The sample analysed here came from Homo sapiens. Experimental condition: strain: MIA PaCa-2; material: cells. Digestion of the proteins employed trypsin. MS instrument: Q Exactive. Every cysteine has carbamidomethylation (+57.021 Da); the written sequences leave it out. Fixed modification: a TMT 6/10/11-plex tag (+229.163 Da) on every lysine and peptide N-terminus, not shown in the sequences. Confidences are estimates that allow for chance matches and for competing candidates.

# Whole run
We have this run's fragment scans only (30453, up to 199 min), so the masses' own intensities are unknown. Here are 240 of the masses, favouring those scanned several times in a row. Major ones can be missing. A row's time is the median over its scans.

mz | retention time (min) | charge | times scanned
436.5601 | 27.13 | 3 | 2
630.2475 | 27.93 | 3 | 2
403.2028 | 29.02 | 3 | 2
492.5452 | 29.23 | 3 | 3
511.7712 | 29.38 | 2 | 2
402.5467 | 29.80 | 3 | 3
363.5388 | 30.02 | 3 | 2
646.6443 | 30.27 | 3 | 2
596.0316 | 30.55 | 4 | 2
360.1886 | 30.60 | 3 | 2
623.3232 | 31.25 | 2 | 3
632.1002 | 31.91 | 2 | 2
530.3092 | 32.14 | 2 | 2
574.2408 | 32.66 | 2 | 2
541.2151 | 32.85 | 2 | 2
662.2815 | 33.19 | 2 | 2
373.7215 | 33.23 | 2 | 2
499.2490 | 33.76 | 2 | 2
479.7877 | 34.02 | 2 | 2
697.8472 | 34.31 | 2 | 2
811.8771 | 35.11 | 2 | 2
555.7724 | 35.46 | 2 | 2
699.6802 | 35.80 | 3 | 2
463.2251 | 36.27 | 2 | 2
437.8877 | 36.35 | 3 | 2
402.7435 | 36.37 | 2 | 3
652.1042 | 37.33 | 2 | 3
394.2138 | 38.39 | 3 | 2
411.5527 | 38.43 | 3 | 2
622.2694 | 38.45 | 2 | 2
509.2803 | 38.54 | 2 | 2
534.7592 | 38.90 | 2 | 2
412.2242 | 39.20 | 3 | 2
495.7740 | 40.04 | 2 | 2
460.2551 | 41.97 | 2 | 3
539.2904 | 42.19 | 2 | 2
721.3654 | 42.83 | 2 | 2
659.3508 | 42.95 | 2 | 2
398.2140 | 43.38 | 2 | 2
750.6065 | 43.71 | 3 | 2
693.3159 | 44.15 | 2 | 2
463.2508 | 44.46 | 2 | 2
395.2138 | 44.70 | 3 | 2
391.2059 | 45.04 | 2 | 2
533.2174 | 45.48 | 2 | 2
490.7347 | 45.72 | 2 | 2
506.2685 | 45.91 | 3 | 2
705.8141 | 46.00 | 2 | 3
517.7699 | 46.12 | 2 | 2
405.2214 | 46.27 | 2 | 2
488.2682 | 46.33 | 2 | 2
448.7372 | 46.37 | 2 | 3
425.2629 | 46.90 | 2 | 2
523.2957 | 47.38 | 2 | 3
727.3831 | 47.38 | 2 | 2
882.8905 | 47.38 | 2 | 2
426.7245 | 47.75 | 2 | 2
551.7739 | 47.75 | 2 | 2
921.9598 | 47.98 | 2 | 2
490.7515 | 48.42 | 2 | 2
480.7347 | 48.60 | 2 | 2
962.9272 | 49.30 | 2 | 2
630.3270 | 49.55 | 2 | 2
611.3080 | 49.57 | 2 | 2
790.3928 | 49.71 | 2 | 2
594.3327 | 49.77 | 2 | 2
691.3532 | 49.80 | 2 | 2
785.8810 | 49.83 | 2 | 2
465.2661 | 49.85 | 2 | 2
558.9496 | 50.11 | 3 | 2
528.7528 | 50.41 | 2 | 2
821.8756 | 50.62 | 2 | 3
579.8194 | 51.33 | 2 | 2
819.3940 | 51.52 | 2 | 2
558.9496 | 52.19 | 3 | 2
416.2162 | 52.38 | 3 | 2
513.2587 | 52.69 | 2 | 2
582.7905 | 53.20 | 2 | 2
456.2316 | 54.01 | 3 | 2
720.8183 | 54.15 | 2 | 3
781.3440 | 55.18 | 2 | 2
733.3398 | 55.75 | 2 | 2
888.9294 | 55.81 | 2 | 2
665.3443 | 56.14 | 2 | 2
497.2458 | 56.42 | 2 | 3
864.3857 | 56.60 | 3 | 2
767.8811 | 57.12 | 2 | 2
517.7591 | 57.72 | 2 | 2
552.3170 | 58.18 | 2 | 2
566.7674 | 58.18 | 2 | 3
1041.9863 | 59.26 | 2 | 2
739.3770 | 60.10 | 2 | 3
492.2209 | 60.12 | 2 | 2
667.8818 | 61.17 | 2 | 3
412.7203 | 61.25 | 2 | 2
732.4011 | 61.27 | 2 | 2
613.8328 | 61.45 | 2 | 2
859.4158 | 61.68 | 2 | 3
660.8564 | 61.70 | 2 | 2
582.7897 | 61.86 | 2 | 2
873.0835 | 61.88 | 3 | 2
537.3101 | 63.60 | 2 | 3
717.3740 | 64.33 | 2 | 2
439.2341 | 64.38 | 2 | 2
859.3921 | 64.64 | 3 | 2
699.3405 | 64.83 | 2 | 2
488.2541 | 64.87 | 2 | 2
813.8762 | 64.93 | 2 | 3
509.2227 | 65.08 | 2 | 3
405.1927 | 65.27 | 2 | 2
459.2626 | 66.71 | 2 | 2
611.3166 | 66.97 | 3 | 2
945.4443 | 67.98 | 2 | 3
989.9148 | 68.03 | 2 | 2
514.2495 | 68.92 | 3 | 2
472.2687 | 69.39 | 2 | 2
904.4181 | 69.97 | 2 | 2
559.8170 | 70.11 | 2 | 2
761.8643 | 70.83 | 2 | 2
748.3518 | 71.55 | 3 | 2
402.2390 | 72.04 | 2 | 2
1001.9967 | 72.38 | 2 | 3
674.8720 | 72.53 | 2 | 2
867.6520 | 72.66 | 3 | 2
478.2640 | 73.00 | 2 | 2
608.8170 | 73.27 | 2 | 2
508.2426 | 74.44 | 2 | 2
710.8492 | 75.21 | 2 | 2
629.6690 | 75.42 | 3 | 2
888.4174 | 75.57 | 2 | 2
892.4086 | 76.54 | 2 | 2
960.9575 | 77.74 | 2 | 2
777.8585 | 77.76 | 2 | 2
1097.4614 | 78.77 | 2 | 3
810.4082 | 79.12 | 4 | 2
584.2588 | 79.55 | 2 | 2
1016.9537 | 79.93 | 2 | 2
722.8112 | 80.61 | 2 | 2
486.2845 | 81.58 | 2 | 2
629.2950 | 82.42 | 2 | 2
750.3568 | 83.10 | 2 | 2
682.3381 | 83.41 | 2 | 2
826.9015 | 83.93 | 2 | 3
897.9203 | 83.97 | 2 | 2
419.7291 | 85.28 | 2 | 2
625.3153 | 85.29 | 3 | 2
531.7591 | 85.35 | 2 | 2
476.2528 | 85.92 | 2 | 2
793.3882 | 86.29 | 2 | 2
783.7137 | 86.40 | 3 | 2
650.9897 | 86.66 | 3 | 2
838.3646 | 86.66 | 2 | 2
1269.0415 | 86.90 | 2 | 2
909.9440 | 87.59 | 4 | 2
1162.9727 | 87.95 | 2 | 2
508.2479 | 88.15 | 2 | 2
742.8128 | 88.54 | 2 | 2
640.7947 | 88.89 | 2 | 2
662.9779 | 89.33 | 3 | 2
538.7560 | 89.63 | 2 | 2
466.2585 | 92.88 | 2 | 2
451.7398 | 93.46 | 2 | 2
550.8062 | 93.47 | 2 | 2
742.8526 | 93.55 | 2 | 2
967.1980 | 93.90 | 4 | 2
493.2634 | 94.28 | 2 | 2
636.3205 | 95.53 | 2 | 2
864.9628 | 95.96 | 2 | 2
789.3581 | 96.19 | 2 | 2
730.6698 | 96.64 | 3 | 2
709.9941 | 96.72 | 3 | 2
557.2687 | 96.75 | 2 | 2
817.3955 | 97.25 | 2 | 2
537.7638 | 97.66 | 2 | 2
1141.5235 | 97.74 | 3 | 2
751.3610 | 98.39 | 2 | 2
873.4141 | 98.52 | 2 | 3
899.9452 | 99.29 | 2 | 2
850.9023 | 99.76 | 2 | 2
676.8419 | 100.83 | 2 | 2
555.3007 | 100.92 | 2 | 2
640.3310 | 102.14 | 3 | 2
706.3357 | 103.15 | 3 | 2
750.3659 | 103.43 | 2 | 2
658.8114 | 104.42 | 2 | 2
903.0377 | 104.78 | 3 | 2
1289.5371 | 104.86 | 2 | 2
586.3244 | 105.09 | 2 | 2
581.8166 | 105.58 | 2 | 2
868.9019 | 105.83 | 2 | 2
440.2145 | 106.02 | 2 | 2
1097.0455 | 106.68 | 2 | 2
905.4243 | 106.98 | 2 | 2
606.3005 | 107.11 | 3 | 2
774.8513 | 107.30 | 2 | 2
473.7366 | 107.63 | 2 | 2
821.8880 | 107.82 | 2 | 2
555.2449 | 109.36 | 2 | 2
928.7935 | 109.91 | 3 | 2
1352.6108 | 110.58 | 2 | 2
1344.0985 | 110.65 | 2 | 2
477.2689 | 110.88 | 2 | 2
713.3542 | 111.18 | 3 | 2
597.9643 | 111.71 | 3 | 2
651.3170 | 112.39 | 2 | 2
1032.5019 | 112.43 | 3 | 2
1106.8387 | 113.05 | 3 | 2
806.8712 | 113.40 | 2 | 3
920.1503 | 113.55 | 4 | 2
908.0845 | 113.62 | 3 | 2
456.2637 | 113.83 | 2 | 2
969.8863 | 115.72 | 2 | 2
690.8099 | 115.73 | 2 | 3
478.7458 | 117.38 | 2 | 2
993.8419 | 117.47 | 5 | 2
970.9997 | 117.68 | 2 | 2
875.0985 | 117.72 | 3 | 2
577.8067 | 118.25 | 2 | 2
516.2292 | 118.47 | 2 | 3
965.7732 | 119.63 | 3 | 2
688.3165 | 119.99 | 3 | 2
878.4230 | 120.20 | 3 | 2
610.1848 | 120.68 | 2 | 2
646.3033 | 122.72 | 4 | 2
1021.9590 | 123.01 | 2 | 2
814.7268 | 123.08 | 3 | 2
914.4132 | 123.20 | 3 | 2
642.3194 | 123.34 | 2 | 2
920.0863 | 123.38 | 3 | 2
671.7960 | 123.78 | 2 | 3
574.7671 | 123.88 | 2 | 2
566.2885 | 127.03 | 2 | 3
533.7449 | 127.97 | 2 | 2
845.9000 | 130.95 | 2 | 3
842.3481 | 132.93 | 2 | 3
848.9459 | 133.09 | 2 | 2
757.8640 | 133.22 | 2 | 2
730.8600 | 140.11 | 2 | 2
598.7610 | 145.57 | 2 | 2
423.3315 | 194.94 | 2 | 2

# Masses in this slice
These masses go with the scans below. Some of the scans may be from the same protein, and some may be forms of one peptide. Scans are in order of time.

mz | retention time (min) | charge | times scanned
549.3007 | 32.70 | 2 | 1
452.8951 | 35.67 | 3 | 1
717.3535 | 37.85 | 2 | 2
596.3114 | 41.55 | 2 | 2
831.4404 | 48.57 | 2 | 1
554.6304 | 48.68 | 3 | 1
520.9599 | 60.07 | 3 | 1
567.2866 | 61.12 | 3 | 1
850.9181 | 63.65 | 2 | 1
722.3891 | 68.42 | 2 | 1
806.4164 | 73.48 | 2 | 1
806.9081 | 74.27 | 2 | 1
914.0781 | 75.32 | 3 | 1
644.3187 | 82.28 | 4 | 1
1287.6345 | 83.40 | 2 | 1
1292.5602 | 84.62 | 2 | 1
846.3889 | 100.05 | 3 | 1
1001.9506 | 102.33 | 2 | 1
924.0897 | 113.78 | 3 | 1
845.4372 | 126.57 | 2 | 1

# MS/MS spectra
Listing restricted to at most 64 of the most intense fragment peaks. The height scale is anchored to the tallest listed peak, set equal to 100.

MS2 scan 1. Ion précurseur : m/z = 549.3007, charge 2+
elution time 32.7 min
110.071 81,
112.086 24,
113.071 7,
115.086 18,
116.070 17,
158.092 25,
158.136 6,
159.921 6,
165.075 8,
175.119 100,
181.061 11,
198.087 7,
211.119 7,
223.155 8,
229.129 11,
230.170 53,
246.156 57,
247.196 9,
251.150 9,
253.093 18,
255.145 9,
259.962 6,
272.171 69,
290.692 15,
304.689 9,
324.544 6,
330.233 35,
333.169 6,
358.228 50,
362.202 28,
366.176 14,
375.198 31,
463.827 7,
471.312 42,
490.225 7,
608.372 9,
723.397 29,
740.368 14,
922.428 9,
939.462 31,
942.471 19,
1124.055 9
Peaks accounted for: y1 (175.119), y2 (246.156), y3 (375.198), y4 (490.225), y6 (740.368), b1 (358.228), b2 (471.312), b3 (608.372), b4 (723.397), b4 2+ (362.202), y1-NH3 (158.092), y2-NH3 (229.129), a1 (330.233), internal-LH-CO (223.155), internal-LH (251.150), internal-HD (253.093), internal-LHD (366.176), H immonium (110.071), R-NH3 immonium (112.086), cleaved tag (230.170)
Best candidate: QLHDEAR
Estimated probability: 0.99
Source protein: Vinculin (VCL, P18206)

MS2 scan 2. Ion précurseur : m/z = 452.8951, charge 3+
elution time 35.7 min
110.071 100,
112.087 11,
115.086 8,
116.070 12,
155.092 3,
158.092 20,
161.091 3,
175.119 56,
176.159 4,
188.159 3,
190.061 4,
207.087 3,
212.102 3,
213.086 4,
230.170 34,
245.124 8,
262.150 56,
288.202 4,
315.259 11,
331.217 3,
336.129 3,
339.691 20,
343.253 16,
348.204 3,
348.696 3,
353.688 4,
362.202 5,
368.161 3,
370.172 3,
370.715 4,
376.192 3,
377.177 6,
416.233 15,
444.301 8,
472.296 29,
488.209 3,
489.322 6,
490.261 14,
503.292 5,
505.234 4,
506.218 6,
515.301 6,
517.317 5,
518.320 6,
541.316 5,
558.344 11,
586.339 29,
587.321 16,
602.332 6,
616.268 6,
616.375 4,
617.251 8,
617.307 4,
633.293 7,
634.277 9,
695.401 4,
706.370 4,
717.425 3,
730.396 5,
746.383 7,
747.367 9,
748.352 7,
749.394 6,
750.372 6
Peaks accounted for: y1 (175.119), y2 (262.150), y3 (377.177), y4 (506.218), y5 (634.277), b1 (343.253), b2 (472.296), b3 (586.339), b4 2+ (362.202), y1-NH3 (158.092), y2-NH3 (245.124), y4-H2O (488.209), y5-H2O (616.268), y5-NH3 (617.251), b4-NH3 (706.370), b4-NH3 2+ (353.688), a1 (315.259), a2 (444.301), a3 (558.344), H immonium (110.071), R-NH3 immonium (112.087), cleaved tag (230.170)
Best candidate: LENHQEN(deam)SR
Estimated probability: 0.99
Source protein: Cell growth-regulating nucleolar protein (LYAR, Q9NX58)

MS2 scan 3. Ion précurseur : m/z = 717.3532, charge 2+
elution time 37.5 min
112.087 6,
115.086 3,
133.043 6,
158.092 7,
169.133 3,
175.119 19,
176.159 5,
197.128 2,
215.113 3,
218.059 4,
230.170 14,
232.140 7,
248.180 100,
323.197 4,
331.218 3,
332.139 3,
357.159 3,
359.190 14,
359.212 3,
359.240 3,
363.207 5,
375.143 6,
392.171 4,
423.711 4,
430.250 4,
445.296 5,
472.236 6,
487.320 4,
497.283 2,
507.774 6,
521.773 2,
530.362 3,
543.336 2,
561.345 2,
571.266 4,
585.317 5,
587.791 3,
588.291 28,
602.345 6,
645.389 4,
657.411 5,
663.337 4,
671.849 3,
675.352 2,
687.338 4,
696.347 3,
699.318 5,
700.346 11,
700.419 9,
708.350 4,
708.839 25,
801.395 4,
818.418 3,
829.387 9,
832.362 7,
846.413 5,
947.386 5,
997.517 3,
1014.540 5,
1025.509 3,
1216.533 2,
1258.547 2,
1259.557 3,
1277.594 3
Peaks accounted for: none
Best candidate: none found

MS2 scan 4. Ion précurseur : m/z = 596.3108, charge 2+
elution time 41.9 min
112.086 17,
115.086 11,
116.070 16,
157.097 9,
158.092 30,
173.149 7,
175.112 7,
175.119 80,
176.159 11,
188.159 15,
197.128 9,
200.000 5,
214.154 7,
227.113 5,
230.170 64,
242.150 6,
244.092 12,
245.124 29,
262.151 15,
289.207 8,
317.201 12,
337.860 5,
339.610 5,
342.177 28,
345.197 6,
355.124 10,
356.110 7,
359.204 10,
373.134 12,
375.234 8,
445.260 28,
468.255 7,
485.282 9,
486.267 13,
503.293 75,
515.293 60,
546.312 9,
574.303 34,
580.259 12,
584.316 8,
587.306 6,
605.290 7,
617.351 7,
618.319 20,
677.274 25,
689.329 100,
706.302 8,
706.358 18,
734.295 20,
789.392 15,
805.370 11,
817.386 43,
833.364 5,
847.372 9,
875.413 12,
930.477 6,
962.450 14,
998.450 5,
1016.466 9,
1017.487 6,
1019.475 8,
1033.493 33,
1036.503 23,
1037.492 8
Peaks accounted for: y1 (175.119), y2 (262.151), y3 (375.234), y4 (503.293), y5 (618.319), y7 (875.413), b1 (317.201), b2 (445.260), b3 (574.303), b4 (689.329), b5 (817.386), b6 (930.477), y1-NH3 (158.092), y2-NH3 (245.124), y4-H2O (485.282), y4-NH3 (486.267), a1 (289.207), a3 (546.312), a5 (789.392), prec-H2O 2+ (587.306), internal-QL-CO (214.154), internal-QL (242.150), internal-DQ (244.092), internal-QED-H2O (355.124), internal-QED (373.134), R-NH3 immonium (112.086), cleaved tag (230.170)
Best candidate: SQEDQLSR
Estimated probability: 0.99
Source protein: Charged multivesicular body protein 1a (CHMP1A, Q9HD42)

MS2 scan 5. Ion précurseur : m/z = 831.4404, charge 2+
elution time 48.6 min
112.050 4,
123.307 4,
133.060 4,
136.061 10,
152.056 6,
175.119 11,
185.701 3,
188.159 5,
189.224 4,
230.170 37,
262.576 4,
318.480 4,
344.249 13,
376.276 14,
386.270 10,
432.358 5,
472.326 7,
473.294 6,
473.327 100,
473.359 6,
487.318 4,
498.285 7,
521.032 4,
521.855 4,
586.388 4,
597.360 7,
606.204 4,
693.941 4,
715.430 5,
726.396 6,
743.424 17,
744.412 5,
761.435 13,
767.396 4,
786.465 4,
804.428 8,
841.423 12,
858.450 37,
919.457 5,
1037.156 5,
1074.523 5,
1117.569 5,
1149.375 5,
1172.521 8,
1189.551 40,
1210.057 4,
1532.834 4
Peaks accounted for: y1 (376.276), y2 (473.327), y5 (804.428), y6 (919.457), b1 (386.270), b4 (743.424), b5 (858.450), b7 (1074.523), b8 (1189.551), b2-NH3 (498.285), b3-NH3 (597.360), b4-NH3 (726.396), b5-NH3 (841.423), b8-NH3 (1172.521), a2 (487.318), a3 (586.388), a4 (715.430), cleaved tag (230.170)
Best candidate: REVEN(deam)SEDPK
Estimated probability: 0.99
Source protein: Vinculin (VCL, P18206)

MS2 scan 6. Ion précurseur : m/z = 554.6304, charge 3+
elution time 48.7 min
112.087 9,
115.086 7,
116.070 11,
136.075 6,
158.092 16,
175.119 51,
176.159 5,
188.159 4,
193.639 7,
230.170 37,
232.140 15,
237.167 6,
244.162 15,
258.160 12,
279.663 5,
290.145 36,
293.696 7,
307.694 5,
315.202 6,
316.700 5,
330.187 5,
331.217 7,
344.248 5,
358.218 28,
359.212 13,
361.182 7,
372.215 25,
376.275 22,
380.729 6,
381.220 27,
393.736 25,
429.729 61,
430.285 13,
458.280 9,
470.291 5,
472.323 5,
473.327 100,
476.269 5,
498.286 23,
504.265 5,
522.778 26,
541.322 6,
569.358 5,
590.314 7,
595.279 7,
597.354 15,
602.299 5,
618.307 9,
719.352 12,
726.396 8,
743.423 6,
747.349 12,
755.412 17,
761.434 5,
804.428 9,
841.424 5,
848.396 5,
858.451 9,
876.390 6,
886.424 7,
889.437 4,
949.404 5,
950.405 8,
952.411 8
Same neutral mass as scan 5, at another charge and at about the same time. Recurring here: scan 5's b4, b5, y1, y2 and y5.
Peaks accounted for: y1 (376.275), y2 (473.327), y2 2+ (237.167), y5 (804.428), b1 2+ (193.639), b2 2+ (258.160), b3 2+ (307.694), b4 (743.423), b4 2+ (372.215), b5 (858.451), b5 2+ (429.729), b8 2+ (595.279), b2-NH3 (498.286), b3-NH3 (597.354), b4-NH3 (726.396), b5-NH3 (841.424), R-NH3 immonium (112.087), cleaved tag (230.170)
Best candidate: REVEN(deam)SEDPK
Estimated probability: 0.99
Source protein: Vinculin (VCL, P18206)

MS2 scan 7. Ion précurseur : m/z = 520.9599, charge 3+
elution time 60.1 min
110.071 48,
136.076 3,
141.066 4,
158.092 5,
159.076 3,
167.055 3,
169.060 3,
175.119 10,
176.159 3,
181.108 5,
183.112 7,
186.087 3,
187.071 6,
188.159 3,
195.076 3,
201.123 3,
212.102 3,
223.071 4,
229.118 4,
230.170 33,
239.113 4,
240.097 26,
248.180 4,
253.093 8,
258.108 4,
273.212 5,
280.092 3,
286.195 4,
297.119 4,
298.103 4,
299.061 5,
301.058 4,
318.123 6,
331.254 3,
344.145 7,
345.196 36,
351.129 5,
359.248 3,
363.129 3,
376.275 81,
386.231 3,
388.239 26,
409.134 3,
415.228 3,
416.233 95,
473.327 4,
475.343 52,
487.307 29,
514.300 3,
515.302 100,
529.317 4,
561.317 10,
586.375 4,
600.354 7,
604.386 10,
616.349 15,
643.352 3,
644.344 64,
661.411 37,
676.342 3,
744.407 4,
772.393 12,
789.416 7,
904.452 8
Peaks accounted for: y1 (376.275), y2 (475.343), y3 (604.386), y4 (661.411), b1 (345.196), b2 (416.233), b3 (515.302), b4 (644.344), y1-NH3 (359.248), y3-H2O (586.375), y5-H2O 2+ (386.231), a2 (388.239), a3 (487.307), a4 (616.349), internal-QG-CO (158.092), internal-GE-CO (159.076), internal-GE-H2O (169.060), internal-QG (186.087), internal-GE (187.071), internal-VE-CO (201.123), internal-VE (229.118), internal-EQ-H2O (240.097), internal-EQ (258.108), cleaved tag (230.170)
Best candidate: DAVEQQGEVK
Estimated probability: 0.99
Source protein: Cell growth-regulating nucleolar protein (LYAR, Q9NX58)

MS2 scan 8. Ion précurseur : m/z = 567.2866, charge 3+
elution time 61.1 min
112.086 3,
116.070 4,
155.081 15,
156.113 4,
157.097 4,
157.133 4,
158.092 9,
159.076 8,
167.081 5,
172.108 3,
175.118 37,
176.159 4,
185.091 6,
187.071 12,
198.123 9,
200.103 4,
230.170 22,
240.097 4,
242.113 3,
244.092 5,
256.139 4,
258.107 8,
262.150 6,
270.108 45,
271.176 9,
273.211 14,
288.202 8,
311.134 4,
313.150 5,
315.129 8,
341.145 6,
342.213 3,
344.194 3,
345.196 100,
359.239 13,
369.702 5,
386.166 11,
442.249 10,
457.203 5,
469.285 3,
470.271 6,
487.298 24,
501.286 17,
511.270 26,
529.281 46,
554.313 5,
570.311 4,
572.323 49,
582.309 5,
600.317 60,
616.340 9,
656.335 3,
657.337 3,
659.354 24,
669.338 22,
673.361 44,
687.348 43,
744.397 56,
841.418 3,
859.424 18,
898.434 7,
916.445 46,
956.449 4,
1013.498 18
Peaks accounted for: y1 (175.118), y2 (288.202), y3 (359.239), y4 (487.298), y5 (616.340), y6 (673.361), y7 (744.397), y8 (859.424), y9 (916.445), y10 (1013.498), b1 (345.196), b2 (442.249), b3 (529.281), b4 (600.317), b5 (687.348), b7 (841.418), b8 (956.449), y1-NH3 (158.092), y2-NH3 (271.176), y3-NH3 (342.213), y4-H2O (469.285), y4-NH3 (470.271), y6-NH3 (656.335), y9-H2O (898.434), b3-H2O (511.270), b4-H2O (582.309), b5-H2O (669.338), a3 (501.286), a4 (572.323), a5 (659.354), internal-PG (155.081), internal-PS-CO (157.097), internal-SA (159.076), internal-PS-H2O (167.081), internal-QA-CO (172.108), internal-PS (185.091), internal-DA (187.071), internal-QA (200.103), internal-EQ-H2O (240.097), internal-SPG (242.113), internal-GDA (244.092), internal-EQ (258.107), internal-PGD (270.108), internal-ASPG (313.150), internal-GEQ (315.129), internal-PGDA (341.145), internal-AGEQ (386.166), R-NH3 immonium (112.086), cleaved tag (230.170)
Best candidate: DPSASPGDAGEQAIR
Estimated probability: 0.99
Source protein: Vinculin (VCL, P18206)

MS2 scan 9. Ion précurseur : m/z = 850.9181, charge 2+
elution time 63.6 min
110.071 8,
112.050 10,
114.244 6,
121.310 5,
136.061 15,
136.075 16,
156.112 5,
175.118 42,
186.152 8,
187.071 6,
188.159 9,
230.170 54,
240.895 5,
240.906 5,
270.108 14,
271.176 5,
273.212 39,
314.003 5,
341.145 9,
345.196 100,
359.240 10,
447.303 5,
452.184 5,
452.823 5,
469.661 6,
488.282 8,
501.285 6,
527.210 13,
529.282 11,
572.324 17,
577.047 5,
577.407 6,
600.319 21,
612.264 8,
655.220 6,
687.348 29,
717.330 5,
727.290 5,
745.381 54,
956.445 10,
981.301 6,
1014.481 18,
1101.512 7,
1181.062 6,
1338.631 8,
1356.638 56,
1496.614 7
Against scan 8, the neutral mass is about 0.98 Da heavier. Shared peaks include scan 8's b1, b3, b4, b5, b8, y1 and y3. Shifted by that mass: scan 8's y4 to 488.282, y7 to 745.381, y10 to 1014.481.
Peaks accounted for: y1 (175.118), y3 (359.240), y4 (488.282), y7 (745.381), y10 (1014.481), y11 (1101.512), y14 (1356.638), b1 (345.196), b3 (529.282), b4 (600.319), b5 (687.348), b8 (956.445), y2-NH3 (271.176), y14-H2O (1338.631), a3 (501.285), a4 (572.324), internal-DA (187.071), internal-PGD (270.108), internal-PGDA (341.145), internal-PGDAGE (527.210), cleaved tag (230.170)
Best candidate: DPSASPGDAGEQ(deam)AIR
Estimated probability: 0.99
Source protein: Vinculin (VCL, P18206)

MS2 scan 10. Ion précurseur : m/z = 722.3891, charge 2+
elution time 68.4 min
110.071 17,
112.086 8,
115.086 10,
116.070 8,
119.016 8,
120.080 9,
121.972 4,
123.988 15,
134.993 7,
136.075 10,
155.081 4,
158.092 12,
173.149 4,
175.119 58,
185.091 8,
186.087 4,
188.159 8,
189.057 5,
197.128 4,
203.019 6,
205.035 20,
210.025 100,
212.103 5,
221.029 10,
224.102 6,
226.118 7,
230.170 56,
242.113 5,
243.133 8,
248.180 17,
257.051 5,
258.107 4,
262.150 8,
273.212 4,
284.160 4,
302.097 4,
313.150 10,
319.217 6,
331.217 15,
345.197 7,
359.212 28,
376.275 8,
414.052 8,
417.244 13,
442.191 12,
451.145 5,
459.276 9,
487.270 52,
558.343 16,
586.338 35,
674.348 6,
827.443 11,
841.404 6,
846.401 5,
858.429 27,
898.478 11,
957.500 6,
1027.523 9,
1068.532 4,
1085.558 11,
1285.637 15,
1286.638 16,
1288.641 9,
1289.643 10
Peaks accounted for: y1 (175.119), y3 (417.244), y6 (674.348), y8 (858.429), y9 (957.500), y10 (1085.558), b1 (359.212), b2 (487.270), b3 (586.338), b6 (827.443), b7 (898.478), b8 (1027.523), y1-NH3 (158.092), y8-NH3 (841.404), y10-NH3 (1068.532), a1 (331.217), a2 (459.276), a3 (558.343), internal-PSG-H2O (224.102), internal-PSG (242.113), internal-GAE (258.107), internal-VPS (284.160), internal-PSGA (313.150), internal-PSGAE (442.191), R-NH3 immonium (112.086), cleaved tag (230.170)
Best candidate: EQVPSGAELER
Estimated probability: 0.99
Source protein: LIM domain only protein 7 (LMO7, Q8WWI1)

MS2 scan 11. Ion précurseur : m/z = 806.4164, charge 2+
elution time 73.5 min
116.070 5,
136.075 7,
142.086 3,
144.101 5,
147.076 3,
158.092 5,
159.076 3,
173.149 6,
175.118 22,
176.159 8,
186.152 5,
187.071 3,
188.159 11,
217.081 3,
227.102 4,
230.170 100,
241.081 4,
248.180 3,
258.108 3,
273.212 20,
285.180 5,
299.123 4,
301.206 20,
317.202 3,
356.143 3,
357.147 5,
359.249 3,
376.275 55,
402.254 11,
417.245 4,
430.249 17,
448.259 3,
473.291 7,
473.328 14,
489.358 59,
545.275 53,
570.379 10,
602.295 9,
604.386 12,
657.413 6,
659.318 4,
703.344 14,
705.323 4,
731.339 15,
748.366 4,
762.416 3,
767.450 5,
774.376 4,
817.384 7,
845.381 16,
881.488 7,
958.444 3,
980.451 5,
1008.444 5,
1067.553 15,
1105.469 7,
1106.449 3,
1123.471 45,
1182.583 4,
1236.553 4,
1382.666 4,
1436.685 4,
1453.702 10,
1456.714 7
Peaks accounted for: y1 (376.275), y2 (489.358), y3 (604.386), y4 (767.450), y5 (881.488), y7 (1067.553), y8 (1182.583), b1 (301.206), b2 (430.249), b3 (545.275), b4 (602.295), b5 (731.339), b6 (845.381), b7 (1008.444), b8 (1123.471), b9 (1236.553), y1-NH3 (359.249), b8-H2O (1105.469), b8-NH3 (1106.449), a1 (273.212), a2 (402.254), a5 (703.344), a6 (817.384), a7 (980.451), internal-GE-CO (159.076), internal-GE (187.071), Y immonium (136.075), cleaved tag (230.170)
Best candidate: AEDGENYDIK
Estimated probability: 0.99
Source protein: Tubulin-specific chaperone A (TBCA, O75347)

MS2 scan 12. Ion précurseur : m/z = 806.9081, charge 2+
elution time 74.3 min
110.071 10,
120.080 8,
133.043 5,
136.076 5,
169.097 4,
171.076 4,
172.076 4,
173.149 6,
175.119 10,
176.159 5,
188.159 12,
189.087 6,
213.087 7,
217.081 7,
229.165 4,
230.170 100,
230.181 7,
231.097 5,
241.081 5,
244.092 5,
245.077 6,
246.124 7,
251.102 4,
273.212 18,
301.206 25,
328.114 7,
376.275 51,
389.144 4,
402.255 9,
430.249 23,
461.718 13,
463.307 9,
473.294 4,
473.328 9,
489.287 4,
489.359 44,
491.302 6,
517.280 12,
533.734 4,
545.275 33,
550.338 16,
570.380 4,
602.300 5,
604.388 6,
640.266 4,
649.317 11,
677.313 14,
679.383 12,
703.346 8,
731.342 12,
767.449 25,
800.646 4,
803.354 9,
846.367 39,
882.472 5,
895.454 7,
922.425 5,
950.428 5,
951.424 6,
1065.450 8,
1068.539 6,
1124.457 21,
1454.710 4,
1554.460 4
Compared with scan 11, this peptide measures about 0.98 Da heavier. The peaks in common include that scan's b2, b3, b4, b5, y1, y2, y3 and y4. Shifted by that mass: that scan's b6 to 846.367, b8 to 1124.457, y5 to 882.472, y7 to 1068.539.
Peaks accounted for: y1 (376.275), y2 (489.359), y3 (604.388), y4 (767.449), y5 (882.472), y7 (1068.539), b1 (301.206), b2 (430.249), b3 (545.275), b4 (602.300), b5 (731.342), b6 (846.367), b8 (1124.457), a1 (273.212), a2 (402.255), a3 (517.280), a5 (703.346), internal-ED-CO (217.081), internal-ED (245.077), Y immonium (136.076), cleaved tag (230.170)
Best candidate: AEDGEN(deam)YDIK
Estimated probability: 0.99
Source protein: Tubulin-specific chaperone A (TBCA, O75347)

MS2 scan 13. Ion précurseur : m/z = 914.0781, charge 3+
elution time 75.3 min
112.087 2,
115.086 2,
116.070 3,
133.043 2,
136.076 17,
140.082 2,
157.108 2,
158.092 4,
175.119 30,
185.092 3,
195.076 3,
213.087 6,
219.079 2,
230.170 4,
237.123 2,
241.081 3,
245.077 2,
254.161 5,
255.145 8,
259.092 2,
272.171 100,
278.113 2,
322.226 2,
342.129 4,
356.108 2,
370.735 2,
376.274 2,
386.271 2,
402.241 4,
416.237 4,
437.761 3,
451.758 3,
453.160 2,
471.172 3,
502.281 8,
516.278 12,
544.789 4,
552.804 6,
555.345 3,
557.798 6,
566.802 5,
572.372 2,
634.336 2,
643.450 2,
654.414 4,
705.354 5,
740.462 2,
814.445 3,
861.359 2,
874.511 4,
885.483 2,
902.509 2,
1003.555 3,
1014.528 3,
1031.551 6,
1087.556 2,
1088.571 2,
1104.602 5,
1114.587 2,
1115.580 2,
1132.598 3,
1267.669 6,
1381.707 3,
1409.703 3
Peaks accounted for: y1 (175.119), y2 (272.171), y7 (861.359), b1 (386.271), b3 (572.372), b5 2+ (416.237), b6 (902.509), b6 2+ (451.758), b7 (1031.551), b7 2+ (516.278), b8 (1132.598), b8 2+ (566.802), b10 (1409.703), b10 2+ (705.354), y1-H2O (157.108), y1-NH3 (158.092), y2-H2O (254.161), y2-NH3 (255.145), b3-NH3 (555.345), b4-NH3 (654.414), b5-NH3 (814.445), b6-NH3 (885.483), b7-NH3 (1014.528), b8-H2O (1114.587), b8-NH3 (1115.580), b8-H2O 2+ (557.798), a6 (874.511), a7 (1003.555), a8 (1104.602), a10 (1381.707), internal-PD-CO (185.092), internal-PD (213.087), internal-EE-H2O (241.081), internal-DE (245.077), internal-EE (259.092), internal-YN (278.113), internal-PDE (342.129), internal-PDEE (471.172), R-NH3 immonium (112.087), C(cam) immonium (133.043), Y immonium (136.076), cleaved tag (230.170)
Best candidate: RVSVCAETYNPDEEEEDTDPR
Estimated probability: 0.99
Source protein: cAMP-dependent protein kinase type II-alpha regulatory subunit (PRKAR2A, P13861)

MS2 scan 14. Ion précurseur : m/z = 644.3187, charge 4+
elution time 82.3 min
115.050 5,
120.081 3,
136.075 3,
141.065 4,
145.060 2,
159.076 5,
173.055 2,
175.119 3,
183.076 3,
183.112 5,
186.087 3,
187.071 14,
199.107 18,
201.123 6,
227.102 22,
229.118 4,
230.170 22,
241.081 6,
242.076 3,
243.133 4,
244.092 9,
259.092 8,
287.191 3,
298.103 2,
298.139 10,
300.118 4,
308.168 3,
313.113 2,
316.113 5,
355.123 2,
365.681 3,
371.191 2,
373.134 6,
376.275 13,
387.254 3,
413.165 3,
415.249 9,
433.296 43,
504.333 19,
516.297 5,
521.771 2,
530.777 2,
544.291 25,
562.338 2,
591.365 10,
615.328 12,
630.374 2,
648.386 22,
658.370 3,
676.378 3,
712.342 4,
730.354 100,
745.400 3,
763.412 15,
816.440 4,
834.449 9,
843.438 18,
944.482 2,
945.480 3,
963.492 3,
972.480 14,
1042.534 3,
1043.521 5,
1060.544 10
Peaks accounted for: y1 (376.275), y2 (433.296), y3 (504.333), y4 (591.365), y5 (648.386), y6 (763.412), y7 (834.449), y8 (963.492), y9 (1060.544), y9 2+ (530.777), b1 (287.191), b2 (415.249), b3 (544.291), b4 (615.328), b5 (730.354), b6 (843.438), b7 (972.480), b8 (1043.521), y5-H2O (630.374), y6-H2O (745.400), y7-H2O (816.440), y8-H2O (945.480), y9-H2O (1042.534), y9-H2O 2+ (521.771), b5-H2O (712.342), a2 (387.254), a3 (516.297), a7 (944.482), internal-GG (115.050), internal-SA-H2O (141.065), internal-GS (145.060), internal-SA (159.076), internal-N(deam)G (173.055), internal-AGG (186.087), internal-AD (187.071), internal-PE-CO (199.107), internal-DL-CO (201.123), internal-PE (227.102), internal-DL (229.118), internal-EE-H2O (241.081), internal-LE (243.133), internal-GGE (244.092), internal-EE (259.092), internal-EAD-H2O (298.103), internal-PEA (298.139), internal-EAD (316.113), internal-LEAG (371.191), internal-GGEE (373.134), internal-PEAN(deam) (413.165), cleaved tag (230.170)
Best candidate: GQEADLEAGGEEVPEAN(deam)GSAGK
Estimated probability: 0.99
Source protein: Cell growth-regulating nucleolar protein (LYAR, Q9NX58)

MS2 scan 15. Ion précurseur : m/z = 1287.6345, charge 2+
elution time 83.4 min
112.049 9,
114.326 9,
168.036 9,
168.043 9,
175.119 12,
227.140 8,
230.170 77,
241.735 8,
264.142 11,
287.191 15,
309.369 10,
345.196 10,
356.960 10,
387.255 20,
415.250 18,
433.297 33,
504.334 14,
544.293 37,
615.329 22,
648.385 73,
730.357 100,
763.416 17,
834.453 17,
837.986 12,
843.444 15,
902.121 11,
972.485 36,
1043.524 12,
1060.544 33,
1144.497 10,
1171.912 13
The same neutral mass as scan 14, in a different charge state. Recurring here: that scan's b7, b8, y2, y3, y5, y6, y7 and y9.
Peaks accounted for: y2 (433.297), y3 (504.334), y5 (648.385), y6 (763.416), y7 (834.453), y9 (1060.544), b1 (287.191), b2 (415.250), b3 (544.293), b4 (615.329), b5 (730.357), b6 (843.444), b7 (972.485), b8 (1043.524), a2 (387.255), cleaved tag (230.170)
Best candidate: GQEADLEAGGEEVPEAN(deam)GSAGK
Estimated probability: 0.99
Source protein: Cell growth-regulating nucleolar protein (LYAR, Q9NX58)

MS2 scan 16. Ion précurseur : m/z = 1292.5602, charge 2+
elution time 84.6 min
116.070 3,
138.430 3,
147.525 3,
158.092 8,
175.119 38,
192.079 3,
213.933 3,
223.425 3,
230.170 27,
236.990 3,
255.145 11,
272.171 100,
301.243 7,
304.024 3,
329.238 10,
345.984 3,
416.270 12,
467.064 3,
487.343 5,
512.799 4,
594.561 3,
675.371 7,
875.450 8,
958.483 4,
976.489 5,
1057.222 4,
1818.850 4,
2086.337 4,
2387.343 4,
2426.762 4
Compared with scan 13, the neutral mass is about 156.11 Da lighter. Recurring here: scan 13's y1 and y2. Moved by the same mass: that scan's b3 to 416.270 (b2 here), b7 to 875.450 (b6 here), b8 to 976.489 (b7 here).
Peaks accounted for: y1 (175.119), y2 (272.171), b1 (329.238), b2 (416.270), b4 (675.371), b6 (875.450), b7 (976.489), y1-NH3 (158.092), y2-NH3 (255.145), b7-H2O (958.483), a1 (301.243), a3 (487.343), cleaved tag (230.170)
Best candidate: VSVCAETYNPDEEEEDTDPR
Estimated probability: 0.90
Source protein: cAMP-dependent protein kinase type II-alpha regulatory subunit (PRKAR2A, P13861)

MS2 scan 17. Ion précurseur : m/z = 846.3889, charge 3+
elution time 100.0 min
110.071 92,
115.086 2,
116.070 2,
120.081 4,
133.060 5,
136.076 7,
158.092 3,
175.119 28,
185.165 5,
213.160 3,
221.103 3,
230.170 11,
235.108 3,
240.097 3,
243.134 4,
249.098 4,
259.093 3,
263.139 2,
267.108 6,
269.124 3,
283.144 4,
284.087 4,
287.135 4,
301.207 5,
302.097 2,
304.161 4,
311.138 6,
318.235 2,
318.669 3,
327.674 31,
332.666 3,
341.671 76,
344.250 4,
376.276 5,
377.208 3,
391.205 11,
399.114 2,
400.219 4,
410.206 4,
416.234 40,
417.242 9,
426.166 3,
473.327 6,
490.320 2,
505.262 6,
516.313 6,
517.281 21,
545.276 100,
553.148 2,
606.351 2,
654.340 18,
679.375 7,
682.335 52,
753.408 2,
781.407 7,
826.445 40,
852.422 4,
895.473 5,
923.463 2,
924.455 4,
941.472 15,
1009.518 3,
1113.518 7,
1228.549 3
Peaks accounted for: y1 (175.119), y2 (304.161), y3 (417.242), y4 (516.313), y5 (679.375), y6 (826.445), y7 (941.472), y9 (1113.518), y10 (1228.549), b1 (301.207), b2 (416.234), b3 (545.276), b4 (682.335), b4 2+ (341.671), b5 (781.407), b5 2+ (391.205), b7 (1009.518), b7 2+ (505.262), y1-NH3 (158.092), y2-NH3 (287.135), y3-NH3 (400.219), y7-H2O (923.463), b4-H2O 2+ (332.666), a3 (517.281), a4 (654.340), a5 (753.408), internal-VI-CO (185.165), internal-VI (213.160), internal-IE (243.134), internal-EH-H2O (249.098), internal-YV (263.139), internal-EH (267.108), internal-FY-CO (283.144), internal-FY (311.138), internal-FYV (410.206), internal-N(deam)FY (426.166), H immonium (110.071), F immonium (120.081), Y immonium (136.076), cleaved tag (230.170)
Best candidate: ADEHVIDQGDDGDN(deam)FYVIER
Estimated probability: 0.99
Source protein: cAMP-dependent protein kinase type II-alpha regulatory subunit (PRKAR2A, P13861)

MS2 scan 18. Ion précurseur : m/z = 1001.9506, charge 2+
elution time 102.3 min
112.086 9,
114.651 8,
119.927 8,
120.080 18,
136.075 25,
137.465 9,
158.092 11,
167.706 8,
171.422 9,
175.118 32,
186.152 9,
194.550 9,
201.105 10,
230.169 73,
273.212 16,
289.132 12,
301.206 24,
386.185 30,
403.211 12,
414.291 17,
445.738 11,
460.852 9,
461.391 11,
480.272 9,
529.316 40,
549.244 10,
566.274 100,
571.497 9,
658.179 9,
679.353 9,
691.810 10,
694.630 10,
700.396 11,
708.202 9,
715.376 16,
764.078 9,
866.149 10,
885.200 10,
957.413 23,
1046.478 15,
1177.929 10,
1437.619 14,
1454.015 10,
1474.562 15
Peaks accounted for: y1 (175.118), y3 (403.211), y4 (566.274), y7 (957.413), y12 (1474.562), b1 (301.206), b2 (414.291), b3 (529.316), b5 (715.376), b8 (1046.478), b11 (1437.619), y1-NH3 (158.092), y2-NH3 (289.132), y3-NH3 (386.185), y4-NH3 (549.244), a1 (273.212), R-NH3 immonium (112.086), F immonium (120.080), Y immonium (136.075), cleaved tag (230.169)
Best candidate: ALDGEESDFEDYPMR
Estimated probability: 0.99
Source protein: Spindle and kinetochore-associated protein 3 (SKA3, Q8IX90)

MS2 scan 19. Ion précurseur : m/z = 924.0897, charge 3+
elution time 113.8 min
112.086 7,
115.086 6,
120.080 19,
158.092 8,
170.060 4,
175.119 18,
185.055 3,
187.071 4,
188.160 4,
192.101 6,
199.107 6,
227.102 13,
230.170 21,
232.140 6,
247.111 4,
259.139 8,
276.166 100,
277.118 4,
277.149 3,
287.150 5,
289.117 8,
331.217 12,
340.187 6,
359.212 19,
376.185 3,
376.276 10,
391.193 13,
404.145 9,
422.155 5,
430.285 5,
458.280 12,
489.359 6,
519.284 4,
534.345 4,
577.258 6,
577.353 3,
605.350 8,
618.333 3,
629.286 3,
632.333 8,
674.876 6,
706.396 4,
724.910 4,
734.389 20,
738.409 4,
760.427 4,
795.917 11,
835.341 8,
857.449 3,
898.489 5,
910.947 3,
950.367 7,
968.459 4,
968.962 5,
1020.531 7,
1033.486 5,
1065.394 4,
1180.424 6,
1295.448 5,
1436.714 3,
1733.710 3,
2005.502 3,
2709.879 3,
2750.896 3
Peaks accounted for: y1 (175.119), y2 (276.166), y3 (391.193), y5 (577.258), y7 (835.341), y8 (950.367), y9 (1065.394), y10 (1180.424), y11 (1295.448), y15 (1733.710), b1 (359.212), b2 (458.280), b3 (605.350), b4 (734.389), b6 2+ (519.284), b8 2+ (632.333), b10 2+ (738.409), b11 2+ (795.917), b13 2+ (910.947), b14 2+ (968.459), y1-NH3 (158.092), y2-NH3 (259.139), b6-NH3 (1020.531), a1 (331.217), a2 (430.285), a3 (577.353), a4 (706.396), internal-AD (187.071), internal-PE-CO (199.107), internal-PE (227.102), internal-FE (277.118), internal-PEL (340.187), internal-VFE (376.185), R-NH3 immonium (112.086), F immonium (120.080), cleaved tag (230.170), b14 2+ isotope (968.962)
Best candidate: EVFEFRPELVN(deam)DDDEEADDTR
Estimated probability: 0.99
Source protein: Zinc finger CCCH domain-containing protein 15 (ZC3H15, Q8WU90)

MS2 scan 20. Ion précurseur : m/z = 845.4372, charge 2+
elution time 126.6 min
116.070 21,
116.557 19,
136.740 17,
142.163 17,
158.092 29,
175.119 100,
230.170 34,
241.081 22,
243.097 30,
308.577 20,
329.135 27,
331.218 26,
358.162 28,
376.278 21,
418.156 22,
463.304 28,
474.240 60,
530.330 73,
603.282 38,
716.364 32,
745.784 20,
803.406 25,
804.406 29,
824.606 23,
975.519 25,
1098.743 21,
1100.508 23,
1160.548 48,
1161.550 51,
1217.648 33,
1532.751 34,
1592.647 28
Peaks accounted for: y1 (175.119), y4 (530.330), b2 (474.240), b3 (603.282), b4 (716.364), b5 (803.406), b8 (1160.548), y1-NH3 (158.092), a1 (331.218), internal-DEI (358.162), cleaved tag (230.170), b8 isotope (1161.550)
Best candidate: EDEISLEDLIER
Estimated probability: 0.70
Source protein: Zinc finger CCCH domain-containing protein 15 (ZC3H15, Q8WU90), if the peptide is right

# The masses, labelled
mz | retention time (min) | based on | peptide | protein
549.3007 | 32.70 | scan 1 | QLHDEAR | VCL
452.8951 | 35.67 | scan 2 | LENHQEN(deam)SR | LYAR
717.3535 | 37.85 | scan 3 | unknown | -
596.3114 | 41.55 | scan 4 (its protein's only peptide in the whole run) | SQEDQLSR | CHMP1A (rests on one peptide)
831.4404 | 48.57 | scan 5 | REVEN(deam)SEDPK | VCL
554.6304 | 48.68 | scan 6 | REVEN(deam)SEDPK | VCL
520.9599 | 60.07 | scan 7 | DAVEQQGEVK | LYAR
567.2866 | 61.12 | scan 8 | DPSASPGDAGEQAIR | VCL
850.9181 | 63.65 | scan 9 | DPSASPGDAGEQ(deam)AIR | VCL
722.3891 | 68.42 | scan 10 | EQVPSGAELER | LMO7
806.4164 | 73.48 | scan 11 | AEDGENYDIK | TBCA
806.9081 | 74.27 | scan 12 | AEDGEN(deam)YDIK | TBCA
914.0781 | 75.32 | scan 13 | RVSVCAETYNPDEEEEDTDPR | PRKAR2A
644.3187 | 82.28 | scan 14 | GQEADLEAGGEEVPEAN(deam)GSAGK | LYAR
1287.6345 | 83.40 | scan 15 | GQEADLEAGGEEVPEAN(deam)GSAGK | LYAR
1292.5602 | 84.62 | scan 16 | VSVCAETYNPDEEEEDTDPR | PRKAR2A
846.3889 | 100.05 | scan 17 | ADEHVIDQGDDGDN(deam)FYVIER | PRKAR2A
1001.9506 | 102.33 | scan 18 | ALDGEESDFEDYPMR | SKA3
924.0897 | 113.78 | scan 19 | EVFEFRPELVN(deam)DDDEEADDTR | ZC3H15
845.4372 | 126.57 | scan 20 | EDEISLEDLIER (uncertain) | ZC3H15, if the peptide is right

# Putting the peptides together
- Scans 1, 5, 6, 8 and 9: 3 peptides of Vinculin (VCL, P18206). These scans cover residues 286-300, 769-778 and 904-910 of its 1134 residues.
- Scans 2, 7, 14 and 15: 3 peptides of Cell growth-regulating nucleolar protein (LYAR, Q9NX58). These scans cover residues 176-185, 208-216 and 226-247 of its 379 residues.
- Scans 13, 16 and 17: 3 peptides of cAMP-dependent protein kinase type II-alpha regulatory subunit (PRKAR2A, P13861). These scans cover residues 97-117 and 162-181 of its 404 residues.